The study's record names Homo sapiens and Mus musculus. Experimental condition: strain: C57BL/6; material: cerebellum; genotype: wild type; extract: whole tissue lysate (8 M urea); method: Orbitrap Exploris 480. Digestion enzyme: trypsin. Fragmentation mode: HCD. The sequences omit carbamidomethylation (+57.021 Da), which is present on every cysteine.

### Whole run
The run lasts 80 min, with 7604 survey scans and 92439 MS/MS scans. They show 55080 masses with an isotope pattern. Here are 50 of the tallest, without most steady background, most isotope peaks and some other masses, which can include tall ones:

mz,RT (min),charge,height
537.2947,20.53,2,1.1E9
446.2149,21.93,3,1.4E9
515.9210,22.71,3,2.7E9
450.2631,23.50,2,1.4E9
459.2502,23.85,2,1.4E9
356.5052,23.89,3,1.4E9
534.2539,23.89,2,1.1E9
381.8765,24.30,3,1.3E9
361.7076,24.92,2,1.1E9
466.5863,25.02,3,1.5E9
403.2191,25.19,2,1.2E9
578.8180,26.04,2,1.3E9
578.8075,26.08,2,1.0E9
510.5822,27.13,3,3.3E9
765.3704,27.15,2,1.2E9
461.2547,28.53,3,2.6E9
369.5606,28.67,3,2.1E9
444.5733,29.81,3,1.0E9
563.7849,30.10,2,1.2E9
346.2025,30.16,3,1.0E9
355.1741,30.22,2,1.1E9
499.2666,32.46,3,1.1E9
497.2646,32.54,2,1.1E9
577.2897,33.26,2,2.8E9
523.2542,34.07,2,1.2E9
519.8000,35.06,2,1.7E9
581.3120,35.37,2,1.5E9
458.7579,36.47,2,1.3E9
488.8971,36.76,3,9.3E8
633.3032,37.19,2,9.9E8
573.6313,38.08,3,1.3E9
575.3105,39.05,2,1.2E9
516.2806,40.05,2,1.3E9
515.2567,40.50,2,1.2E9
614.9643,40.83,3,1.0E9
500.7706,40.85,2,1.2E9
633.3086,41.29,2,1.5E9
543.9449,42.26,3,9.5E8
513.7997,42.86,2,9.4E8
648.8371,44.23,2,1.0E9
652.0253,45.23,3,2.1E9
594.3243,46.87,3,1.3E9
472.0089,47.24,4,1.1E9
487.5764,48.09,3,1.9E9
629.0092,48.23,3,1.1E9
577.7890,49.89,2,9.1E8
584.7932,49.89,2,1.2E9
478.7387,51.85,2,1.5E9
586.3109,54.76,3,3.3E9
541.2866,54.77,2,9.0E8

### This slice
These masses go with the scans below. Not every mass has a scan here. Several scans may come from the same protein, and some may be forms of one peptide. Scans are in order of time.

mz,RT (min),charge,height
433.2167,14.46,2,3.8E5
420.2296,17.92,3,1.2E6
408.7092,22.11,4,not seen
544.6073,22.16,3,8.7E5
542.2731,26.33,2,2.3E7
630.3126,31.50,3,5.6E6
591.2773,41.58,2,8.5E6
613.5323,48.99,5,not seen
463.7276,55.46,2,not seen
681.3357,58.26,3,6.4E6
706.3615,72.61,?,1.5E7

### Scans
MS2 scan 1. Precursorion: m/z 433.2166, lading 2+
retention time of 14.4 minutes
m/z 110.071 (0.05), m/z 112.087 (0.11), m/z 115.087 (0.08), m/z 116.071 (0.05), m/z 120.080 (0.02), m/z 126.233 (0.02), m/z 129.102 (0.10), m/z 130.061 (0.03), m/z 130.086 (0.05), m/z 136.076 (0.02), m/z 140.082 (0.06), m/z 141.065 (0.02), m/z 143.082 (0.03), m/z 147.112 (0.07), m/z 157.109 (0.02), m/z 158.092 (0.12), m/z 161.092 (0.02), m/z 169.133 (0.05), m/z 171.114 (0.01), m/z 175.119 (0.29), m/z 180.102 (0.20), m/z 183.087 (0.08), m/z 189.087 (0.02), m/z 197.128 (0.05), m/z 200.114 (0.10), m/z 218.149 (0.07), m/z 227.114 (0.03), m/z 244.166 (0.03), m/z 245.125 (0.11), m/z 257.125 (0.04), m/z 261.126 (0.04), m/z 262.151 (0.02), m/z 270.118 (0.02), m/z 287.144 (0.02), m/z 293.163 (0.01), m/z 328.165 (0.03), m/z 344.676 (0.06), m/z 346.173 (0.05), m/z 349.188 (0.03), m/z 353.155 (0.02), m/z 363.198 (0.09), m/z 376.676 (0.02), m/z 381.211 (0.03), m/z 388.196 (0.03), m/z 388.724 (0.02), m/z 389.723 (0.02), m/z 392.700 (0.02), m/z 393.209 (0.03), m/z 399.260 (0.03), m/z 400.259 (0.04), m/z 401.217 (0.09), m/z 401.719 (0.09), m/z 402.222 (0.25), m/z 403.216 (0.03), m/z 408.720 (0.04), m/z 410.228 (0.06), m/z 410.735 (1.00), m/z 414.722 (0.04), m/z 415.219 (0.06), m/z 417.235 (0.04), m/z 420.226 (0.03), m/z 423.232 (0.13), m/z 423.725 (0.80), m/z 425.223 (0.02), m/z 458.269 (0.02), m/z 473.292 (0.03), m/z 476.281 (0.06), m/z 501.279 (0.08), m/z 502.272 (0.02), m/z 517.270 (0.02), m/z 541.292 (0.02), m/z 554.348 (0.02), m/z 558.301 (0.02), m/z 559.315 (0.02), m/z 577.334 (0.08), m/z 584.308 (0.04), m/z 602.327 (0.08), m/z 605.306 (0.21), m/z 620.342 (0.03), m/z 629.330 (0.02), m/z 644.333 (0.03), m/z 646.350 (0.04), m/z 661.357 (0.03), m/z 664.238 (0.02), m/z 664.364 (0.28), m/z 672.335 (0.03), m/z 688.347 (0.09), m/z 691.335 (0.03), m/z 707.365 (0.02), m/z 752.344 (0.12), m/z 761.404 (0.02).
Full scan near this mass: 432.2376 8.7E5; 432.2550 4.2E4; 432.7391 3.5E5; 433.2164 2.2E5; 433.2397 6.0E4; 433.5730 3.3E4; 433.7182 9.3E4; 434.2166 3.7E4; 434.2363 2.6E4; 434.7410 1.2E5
Candidate: LM(ox)GQAMAK 90%
Labelled peaks:
129.102,y1-H2O
130.086,y1-NH3
147.112,y1
197.128,b2-CH4SO
218.149,y2
261.126,b2
344.676,y7-CH4SO^2
349.188,y3
376.676,y7^2
401.217,p-CH4SO^2
420.226,y4
605.306,y6
688.347,y7-CH4SO
752.344,y7

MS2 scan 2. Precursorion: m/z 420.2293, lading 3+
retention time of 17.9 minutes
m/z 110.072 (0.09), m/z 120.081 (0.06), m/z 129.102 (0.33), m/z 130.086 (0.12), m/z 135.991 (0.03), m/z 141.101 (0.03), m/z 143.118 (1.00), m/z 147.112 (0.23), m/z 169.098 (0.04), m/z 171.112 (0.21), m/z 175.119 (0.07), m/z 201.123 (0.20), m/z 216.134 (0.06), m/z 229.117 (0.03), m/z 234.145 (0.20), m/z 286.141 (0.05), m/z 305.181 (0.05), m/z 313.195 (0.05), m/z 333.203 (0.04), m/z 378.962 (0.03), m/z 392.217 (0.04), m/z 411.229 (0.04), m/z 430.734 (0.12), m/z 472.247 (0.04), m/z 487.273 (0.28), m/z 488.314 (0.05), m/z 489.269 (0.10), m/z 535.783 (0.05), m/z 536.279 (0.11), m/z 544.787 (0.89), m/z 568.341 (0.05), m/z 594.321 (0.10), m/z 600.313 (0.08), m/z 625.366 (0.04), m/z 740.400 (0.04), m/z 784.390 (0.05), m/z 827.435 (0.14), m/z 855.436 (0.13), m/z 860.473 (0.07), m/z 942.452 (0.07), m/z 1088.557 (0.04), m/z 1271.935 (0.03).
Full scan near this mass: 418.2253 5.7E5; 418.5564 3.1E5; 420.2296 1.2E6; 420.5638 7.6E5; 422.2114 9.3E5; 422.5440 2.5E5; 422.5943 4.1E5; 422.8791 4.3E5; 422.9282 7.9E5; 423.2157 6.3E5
Candidate: AVDLSRQPSASK 99%
Labelled peaks:
129.102,y1-H2O
130.086,y1-NH3
143.118,a2
147.112,y1
171.112,b2
201.123,int(LS)
216.134,y2-H2O
229.117,int(DL)
234.145,y2
286.141,b3
305.181,y3
392.217,y4
430.734,y8^2
472.247,y5-NH3
487.273,y9^2
489.269,y5
535.783,y10-H2O^2
536.279,y10-NH3^2
544.787,y10^2
594.321,y11^2
1088.557,y10

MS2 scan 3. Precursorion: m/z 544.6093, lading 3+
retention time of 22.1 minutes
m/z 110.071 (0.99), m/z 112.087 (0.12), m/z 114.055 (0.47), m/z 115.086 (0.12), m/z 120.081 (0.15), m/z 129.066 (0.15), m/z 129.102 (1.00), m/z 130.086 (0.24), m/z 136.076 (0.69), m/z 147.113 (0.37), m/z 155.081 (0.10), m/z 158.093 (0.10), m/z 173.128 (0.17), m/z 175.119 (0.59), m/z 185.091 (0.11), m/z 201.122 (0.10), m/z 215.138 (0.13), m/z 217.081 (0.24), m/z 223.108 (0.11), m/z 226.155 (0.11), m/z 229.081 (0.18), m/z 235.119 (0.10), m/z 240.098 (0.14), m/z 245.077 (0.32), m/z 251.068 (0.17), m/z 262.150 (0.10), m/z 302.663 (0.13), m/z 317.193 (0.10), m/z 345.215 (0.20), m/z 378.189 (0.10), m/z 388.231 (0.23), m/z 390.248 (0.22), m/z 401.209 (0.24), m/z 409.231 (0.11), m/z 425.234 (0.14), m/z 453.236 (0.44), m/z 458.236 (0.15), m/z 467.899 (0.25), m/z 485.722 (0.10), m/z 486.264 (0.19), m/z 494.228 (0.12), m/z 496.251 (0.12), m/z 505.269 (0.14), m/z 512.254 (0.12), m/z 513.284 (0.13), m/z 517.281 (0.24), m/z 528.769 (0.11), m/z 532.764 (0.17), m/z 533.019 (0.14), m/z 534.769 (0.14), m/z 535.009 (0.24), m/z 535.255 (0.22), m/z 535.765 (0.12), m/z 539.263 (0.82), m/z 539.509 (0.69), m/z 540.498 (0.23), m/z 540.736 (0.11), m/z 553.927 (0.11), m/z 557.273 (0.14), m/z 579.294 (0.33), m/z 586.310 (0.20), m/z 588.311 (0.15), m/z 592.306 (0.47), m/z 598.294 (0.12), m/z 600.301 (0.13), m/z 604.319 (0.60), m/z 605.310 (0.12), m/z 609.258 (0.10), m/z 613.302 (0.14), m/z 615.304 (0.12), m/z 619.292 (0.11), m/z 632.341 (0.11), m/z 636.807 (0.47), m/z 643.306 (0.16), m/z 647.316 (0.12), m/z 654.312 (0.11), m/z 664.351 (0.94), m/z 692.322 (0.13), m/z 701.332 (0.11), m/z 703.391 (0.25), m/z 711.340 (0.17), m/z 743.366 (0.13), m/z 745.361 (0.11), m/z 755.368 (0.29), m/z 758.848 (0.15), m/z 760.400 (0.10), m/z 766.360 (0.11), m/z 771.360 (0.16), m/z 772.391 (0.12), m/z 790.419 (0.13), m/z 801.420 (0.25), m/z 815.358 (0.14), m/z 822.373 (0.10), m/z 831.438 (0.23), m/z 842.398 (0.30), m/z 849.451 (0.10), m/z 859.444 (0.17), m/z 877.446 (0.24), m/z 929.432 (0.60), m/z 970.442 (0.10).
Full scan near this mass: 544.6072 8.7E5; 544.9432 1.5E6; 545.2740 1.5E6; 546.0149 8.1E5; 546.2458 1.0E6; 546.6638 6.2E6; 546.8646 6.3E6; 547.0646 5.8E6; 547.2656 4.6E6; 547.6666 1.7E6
Candidate: VRFNSVSSYSDSRK 99%
Labelled peaks:
112.087,Imm-R-NH3
120.081,b2-NH3^2
129.102,y1-H2O
130.086,y1-NH3
136.076,Imm-Y
147.113,y1
302.663,b5^2
378.189,y6^2
390.248,y3
505.269,y4
512.254,b9-NH3^2
517.281,b4
586.310,b5-H2O
592.306,y5
604.319,b5
615.304,y11^2
703.391,b6
743.366,b13^2
755.368,y6
790.419,b7
842.398,y7
849.451,a8
859.444,b8-H2O
877.446,b8
929.432,y8

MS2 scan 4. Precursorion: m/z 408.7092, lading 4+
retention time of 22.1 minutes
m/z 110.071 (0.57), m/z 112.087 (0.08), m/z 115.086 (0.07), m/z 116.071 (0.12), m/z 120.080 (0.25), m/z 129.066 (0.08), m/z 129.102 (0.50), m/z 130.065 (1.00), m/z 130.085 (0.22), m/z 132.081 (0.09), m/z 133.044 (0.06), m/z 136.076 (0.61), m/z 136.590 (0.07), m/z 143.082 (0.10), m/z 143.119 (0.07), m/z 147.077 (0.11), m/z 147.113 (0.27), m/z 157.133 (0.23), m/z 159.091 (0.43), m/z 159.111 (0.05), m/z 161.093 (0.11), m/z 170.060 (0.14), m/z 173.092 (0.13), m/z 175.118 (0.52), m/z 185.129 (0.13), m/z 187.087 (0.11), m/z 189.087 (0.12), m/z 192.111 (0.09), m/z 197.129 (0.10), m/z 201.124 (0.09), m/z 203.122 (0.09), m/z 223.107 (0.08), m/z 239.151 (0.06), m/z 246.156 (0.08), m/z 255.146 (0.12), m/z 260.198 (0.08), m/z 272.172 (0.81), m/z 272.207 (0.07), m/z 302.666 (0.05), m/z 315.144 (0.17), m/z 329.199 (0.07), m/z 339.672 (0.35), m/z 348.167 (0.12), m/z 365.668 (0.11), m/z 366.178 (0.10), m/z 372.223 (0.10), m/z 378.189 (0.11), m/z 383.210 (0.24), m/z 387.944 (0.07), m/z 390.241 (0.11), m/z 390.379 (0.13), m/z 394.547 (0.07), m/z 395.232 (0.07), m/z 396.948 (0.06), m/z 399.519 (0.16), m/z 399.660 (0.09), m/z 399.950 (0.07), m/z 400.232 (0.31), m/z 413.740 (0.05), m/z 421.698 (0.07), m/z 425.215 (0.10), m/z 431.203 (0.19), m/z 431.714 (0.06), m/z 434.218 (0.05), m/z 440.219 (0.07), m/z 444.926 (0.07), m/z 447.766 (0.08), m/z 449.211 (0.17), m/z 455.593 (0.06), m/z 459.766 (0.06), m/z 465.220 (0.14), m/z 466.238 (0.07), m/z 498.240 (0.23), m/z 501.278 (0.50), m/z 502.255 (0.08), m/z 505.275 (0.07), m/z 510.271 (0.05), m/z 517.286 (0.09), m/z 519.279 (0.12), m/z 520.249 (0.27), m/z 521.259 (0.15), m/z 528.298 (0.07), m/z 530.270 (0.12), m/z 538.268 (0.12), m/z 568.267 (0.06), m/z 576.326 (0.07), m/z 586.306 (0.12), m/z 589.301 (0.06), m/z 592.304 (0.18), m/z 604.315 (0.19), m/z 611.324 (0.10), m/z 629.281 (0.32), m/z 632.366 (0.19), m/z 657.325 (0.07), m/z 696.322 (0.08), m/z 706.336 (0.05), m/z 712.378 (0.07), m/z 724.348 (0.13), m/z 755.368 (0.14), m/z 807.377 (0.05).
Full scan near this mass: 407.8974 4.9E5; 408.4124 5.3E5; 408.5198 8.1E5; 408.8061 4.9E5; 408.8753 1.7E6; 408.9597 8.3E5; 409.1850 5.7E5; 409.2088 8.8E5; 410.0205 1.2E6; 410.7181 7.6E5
The same neutral mass as scan 3, at another charge and at about the same time. The peaks in common include scan 3's b5, b5^2, y1, y3, y4, y5, y6 and y6^2.
Candidate: VRFNSVSSYSDSRK 99%
Labelled peaks:
112.087,Imm-R-NH3
120.080,b2-NH3^2
129.102,y1-H2O
130.085,y1-NH3
136.076,Imm-Y
147.113,y1
239.151,b2-NH3
302.666,b5^2
378.189,y6^2
390.241,y3
421.698,y7^2
465.220,y8^2
505.275,y4
517.286,b4
576.326,a5
586.306,b5-H2O
592.304,y5
604.315,b5
755.368,y6

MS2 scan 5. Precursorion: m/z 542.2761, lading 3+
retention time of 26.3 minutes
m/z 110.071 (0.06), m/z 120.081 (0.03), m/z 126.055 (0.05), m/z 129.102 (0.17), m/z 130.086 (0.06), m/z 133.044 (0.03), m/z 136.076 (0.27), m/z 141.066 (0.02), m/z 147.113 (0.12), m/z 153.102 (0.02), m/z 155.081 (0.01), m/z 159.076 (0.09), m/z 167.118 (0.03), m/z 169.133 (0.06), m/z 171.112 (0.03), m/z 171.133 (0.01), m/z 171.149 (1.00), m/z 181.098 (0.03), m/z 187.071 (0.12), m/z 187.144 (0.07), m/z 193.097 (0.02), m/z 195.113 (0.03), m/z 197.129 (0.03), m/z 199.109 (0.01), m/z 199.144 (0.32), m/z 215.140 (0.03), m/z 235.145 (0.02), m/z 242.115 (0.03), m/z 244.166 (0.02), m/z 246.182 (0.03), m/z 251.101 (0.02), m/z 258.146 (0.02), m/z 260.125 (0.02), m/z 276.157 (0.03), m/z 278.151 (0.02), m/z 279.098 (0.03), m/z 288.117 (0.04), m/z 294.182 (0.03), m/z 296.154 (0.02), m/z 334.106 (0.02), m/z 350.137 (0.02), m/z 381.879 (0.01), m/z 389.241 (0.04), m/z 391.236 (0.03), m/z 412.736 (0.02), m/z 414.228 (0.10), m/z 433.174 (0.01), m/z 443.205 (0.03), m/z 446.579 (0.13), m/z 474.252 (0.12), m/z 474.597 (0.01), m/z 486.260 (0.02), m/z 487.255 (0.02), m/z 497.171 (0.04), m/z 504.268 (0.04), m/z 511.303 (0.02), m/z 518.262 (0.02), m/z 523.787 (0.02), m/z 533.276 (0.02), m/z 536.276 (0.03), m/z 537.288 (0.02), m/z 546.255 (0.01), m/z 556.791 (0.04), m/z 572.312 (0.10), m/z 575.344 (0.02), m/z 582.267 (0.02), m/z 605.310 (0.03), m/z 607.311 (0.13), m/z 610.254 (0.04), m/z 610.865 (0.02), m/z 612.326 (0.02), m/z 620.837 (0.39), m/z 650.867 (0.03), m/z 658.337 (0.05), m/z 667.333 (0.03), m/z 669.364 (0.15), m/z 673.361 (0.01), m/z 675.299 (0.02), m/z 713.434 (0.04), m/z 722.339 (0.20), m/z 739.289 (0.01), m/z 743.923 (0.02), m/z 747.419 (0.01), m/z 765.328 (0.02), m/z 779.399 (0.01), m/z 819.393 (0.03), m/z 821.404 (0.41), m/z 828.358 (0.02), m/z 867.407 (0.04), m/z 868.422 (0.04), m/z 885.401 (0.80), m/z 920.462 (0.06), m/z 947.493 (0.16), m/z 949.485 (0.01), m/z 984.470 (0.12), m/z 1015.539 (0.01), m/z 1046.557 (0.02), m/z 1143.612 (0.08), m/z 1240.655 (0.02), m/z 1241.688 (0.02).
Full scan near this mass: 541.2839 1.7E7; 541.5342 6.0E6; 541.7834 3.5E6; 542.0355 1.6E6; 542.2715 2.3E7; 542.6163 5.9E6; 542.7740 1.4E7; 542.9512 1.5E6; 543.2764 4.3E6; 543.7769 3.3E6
Candidate: unknown
Part of the spectrum fits: VVYDAM(ox)IEK, charge 2, m/z 542.27; its peaks: y1 147.113, b2 199.144, y2 276.157, y3 389.241, y4 536.276, y5 607.311, y6 722.339, y7 885.401, y8 984.470

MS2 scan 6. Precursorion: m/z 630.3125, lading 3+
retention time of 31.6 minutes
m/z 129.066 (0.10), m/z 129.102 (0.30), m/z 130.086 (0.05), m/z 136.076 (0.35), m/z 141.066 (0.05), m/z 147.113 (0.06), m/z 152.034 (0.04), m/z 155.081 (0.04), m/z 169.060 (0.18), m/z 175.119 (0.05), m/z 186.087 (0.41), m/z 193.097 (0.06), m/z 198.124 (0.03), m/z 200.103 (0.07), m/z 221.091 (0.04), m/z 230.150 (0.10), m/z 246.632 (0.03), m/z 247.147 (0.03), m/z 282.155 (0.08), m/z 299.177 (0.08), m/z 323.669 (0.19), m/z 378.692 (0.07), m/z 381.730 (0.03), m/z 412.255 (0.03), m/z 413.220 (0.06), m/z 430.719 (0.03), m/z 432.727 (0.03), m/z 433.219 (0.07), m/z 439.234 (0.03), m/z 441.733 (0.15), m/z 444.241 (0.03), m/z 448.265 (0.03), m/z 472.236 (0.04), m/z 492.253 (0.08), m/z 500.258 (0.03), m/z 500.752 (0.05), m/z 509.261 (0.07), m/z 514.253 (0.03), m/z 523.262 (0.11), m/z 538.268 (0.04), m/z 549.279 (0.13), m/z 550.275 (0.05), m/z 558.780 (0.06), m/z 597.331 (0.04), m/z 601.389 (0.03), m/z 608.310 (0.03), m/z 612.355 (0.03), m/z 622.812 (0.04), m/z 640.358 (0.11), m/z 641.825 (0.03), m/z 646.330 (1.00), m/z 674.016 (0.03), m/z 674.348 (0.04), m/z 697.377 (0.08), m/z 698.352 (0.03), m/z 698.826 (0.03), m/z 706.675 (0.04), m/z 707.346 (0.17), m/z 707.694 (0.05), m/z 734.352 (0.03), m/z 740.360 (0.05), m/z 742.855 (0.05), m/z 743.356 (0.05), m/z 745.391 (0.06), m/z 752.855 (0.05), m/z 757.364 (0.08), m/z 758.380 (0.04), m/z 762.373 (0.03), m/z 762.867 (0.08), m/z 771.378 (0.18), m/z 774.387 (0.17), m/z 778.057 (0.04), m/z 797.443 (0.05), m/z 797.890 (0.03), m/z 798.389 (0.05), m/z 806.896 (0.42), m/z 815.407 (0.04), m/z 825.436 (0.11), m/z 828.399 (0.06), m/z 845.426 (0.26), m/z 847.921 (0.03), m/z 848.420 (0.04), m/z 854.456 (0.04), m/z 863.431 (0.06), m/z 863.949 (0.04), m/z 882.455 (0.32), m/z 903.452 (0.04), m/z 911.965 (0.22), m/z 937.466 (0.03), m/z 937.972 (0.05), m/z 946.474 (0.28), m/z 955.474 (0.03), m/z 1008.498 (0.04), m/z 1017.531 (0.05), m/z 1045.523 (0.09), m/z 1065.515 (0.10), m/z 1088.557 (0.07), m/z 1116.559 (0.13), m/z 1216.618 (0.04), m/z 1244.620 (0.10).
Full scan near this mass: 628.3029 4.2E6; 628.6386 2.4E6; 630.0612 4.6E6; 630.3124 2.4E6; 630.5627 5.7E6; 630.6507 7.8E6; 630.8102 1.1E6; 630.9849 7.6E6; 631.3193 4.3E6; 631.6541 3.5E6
Candidate: unidentified

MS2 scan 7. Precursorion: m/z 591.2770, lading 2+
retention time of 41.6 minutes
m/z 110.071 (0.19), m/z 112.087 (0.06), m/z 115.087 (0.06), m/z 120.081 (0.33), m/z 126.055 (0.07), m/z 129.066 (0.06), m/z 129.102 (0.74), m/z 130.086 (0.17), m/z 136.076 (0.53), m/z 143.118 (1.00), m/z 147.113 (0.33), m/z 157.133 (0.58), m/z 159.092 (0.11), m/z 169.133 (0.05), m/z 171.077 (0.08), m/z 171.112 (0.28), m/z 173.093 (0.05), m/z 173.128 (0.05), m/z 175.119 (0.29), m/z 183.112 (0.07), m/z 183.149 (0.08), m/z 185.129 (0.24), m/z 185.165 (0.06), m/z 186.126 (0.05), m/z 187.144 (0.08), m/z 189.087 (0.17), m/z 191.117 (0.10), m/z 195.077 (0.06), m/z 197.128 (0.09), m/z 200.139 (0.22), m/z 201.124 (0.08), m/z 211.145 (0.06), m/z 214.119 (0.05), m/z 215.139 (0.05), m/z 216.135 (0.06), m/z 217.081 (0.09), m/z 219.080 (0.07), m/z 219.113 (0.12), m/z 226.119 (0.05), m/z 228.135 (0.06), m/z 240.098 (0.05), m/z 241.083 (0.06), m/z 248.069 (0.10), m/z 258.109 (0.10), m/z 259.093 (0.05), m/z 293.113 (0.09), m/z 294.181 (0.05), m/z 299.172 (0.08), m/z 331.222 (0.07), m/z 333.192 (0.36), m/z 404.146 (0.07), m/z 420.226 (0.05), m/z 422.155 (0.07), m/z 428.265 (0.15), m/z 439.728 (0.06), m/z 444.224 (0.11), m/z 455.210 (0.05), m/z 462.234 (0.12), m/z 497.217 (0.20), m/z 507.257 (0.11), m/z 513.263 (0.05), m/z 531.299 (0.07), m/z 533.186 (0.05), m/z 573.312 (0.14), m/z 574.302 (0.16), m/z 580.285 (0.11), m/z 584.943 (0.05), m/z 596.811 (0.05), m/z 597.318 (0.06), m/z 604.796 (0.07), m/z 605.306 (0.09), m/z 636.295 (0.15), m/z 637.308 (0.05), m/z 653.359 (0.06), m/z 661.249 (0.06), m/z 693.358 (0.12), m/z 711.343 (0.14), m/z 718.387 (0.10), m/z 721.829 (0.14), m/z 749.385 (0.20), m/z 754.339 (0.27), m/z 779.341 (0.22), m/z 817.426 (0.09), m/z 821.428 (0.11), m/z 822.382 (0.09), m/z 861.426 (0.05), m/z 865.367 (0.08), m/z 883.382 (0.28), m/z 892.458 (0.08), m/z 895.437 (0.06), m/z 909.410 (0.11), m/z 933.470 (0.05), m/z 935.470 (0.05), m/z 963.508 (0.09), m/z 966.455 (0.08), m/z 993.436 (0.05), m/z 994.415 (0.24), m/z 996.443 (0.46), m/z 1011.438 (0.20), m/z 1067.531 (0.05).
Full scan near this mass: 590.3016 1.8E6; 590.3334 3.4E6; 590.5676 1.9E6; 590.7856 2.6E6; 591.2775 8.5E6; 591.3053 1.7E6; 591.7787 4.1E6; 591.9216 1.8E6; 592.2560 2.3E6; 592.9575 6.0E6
Candidate: GLQEYEEWK 99%
Labelled peaks:
129.102,y1-H2O
130.086,y1-NH3
136.076,Imm-Y
143.118,a2
147.113,y1
159.092,Imm-W
171.112,b2
299.172,b3
333.192,y2
404.146,int(EYE-H2O)
422.155,int(EYE)
444.224,y3-H2O
462.234,y3
497.217,y7-H2O^2
754.339,y5
865.367,y6-H2O
883.382,y6
993.436,y7-H2O
994.415,y7-NH3
1011.438,y7

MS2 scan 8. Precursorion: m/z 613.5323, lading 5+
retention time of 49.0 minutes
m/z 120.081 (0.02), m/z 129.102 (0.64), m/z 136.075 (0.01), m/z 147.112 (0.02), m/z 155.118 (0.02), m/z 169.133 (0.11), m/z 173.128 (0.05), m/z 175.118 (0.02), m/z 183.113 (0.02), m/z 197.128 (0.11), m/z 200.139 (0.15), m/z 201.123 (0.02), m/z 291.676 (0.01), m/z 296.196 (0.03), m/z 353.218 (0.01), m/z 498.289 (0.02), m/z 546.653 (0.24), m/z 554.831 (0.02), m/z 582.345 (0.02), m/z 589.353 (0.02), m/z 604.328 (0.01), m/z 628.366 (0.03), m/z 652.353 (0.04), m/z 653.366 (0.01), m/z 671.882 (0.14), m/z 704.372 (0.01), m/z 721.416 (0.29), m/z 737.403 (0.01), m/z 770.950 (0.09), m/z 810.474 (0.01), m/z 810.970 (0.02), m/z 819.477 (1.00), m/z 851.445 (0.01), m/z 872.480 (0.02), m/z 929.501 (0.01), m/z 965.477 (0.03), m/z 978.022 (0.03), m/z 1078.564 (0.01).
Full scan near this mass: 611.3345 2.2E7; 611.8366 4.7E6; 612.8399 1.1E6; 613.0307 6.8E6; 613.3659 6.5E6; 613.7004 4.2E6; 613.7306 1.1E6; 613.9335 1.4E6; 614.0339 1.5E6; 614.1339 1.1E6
Candidate: TVATPLNQVANPNSAIFGGARPREEVVQK 60%
Labelled peaks:
120.081,Imm-F
129.102,y1-H2O
147.112,y1
173.128,a2
183.113,b2-H2O
201.123,b2
652.353,y18^3
872.480,y16^2
929.501,y17^2
978.022,y18^2

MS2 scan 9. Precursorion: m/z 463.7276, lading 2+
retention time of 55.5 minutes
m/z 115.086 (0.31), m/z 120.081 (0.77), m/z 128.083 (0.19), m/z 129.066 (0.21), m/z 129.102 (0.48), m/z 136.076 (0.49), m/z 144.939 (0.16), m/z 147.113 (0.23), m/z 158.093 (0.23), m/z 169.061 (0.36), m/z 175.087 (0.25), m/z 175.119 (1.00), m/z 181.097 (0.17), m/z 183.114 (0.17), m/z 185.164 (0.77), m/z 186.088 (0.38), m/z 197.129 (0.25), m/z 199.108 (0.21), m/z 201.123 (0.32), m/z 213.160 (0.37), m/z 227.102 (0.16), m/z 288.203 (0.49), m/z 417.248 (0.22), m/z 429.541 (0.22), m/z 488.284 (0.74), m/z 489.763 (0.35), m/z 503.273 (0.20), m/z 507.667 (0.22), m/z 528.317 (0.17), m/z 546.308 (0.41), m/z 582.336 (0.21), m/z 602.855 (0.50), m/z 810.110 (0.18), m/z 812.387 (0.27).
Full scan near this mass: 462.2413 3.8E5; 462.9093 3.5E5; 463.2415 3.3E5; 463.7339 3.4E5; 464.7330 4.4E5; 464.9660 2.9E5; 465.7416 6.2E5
Candidate: none found

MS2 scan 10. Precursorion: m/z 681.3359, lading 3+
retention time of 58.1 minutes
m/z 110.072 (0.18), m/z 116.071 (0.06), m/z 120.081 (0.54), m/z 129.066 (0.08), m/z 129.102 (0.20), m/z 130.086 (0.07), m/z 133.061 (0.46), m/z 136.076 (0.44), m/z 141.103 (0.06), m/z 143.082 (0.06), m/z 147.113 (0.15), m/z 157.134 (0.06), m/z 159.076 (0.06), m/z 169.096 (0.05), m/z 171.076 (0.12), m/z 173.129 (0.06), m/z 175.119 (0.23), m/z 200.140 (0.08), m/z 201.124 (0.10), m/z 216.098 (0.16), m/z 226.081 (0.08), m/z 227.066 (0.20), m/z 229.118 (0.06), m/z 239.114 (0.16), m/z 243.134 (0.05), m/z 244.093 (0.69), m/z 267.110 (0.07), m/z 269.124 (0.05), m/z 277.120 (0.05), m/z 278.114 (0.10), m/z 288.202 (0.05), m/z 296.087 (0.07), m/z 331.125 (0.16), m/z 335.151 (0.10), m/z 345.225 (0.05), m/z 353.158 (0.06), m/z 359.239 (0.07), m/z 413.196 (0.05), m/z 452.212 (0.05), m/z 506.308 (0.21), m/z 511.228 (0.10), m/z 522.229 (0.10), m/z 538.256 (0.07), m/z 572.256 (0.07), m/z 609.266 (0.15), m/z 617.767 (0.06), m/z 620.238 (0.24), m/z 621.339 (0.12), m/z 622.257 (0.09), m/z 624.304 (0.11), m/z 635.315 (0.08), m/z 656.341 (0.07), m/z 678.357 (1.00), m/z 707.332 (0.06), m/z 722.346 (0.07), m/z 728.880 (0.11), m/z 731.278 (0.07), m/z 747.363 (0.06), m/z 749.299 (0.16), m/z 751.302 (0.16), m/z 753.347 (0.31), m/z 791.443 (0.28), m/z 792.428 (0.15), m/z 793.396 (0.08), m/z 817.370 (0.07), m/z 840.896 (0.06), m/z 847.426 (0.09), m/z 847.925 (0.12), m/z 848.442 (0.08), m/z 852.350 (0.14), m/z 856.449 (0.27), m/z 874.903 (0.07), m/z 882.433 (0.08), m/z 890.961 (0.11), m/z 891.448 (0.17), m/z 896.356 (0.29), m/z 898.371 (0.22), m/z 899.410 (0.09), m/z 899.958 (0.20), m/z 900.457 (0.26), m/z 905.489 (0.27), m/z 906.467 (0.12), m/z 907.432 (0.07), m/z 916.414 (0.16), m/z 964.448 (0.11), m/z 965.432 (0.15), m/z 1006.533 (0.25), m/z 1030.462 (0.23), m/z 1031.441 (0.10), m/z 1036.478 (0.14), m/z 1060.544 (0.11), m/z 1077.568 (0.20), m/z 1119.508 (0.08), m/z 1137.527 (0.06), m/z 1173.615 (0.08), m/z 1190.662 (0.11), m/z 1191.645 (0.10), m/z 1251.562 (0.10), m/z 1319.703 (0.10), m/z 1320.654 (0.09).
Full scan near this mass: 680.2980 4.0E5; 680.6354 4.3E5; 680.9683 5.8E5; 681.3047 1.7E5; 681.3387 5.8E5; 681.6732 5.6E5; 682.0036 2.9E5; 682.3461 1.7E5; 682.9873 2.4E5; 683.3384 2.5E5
Candidate: DQSPASHEIATNLGDFALR 70% or DQSPASHEIATNLGDFAIR 30%
Leucine and isoleucine cannot be told apart here.
Labelled peaks for the first candidate:
110.072,Imm-H
120.081,Imm-F
141.103,int(PA-CO)
159.076,int(AS)
169.096,int(PA)
175.119,y1
216.098,a2
226.081,b2-H2O
227.066,b2-NH3
239.114,int(HE-CO)
243.134,int(EI)
244.093,b2
267.110,int(HE)
288.202,y2
331.125,b3
353.158,b7-H2O^2
359.239,y3
506.308,y4
522.229,int(PASHE)
617.767,b12-NH3^2
621.339,y5
635.315,int(PASHEI)
678.357,y6
728.880,y13^2
791.443,y7
847.426,y16-H2O^2
847.925,y16-NH3^2
852.350,b8
856.449,y16^2
890.961,y17-H2O^2
891.448,y17-NH3^2
899.958,y17^2
900.457,y17^2 M+1
905.489,y8
965.432,b9
1006.533,y9
1036.478,b10
1060.544,y10-NH3
1077.568,y10
1119.508,b11-H2O
1137.527,b11
1173.615,y11-NH3
1190.662,y11
1251.562,b12
1319.703,y12

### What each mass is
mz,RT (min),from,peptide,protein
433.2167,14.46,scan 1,LM(ox)GQAMAK,Nos1
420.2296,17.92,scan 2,AVDLSRQPSASK,Nos1
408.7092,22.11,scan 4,VRFNSVSSYSDSRK,Nos1
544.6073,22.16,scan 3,VRFNSVSSYSDSRK,Nos1
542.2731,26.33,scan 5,not assigned,-
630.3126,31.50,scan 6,not assigned,-
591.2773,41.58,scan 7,GLQEYEEWK,Nos1
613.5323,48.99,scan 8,TVATPLNQVANPNSAIFGGARPREEVVQK (uncertain),"Eif4h, if the peptide is right"
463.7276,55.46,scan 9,not assigned,-
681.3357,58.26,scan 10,DQSPASHEIATNLGDFALR (I or L uncertain),Serpina1d
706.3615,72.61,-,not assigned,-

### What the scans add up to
- Scans 1, 2, 3, 4 and 7: 4 peptides of Nitric oxide synthase 1 (Nos1, Q9Z0J4). These scans cover residues 132-143, 744-751, 843-856 and 1131-1139 of its 1429 residues.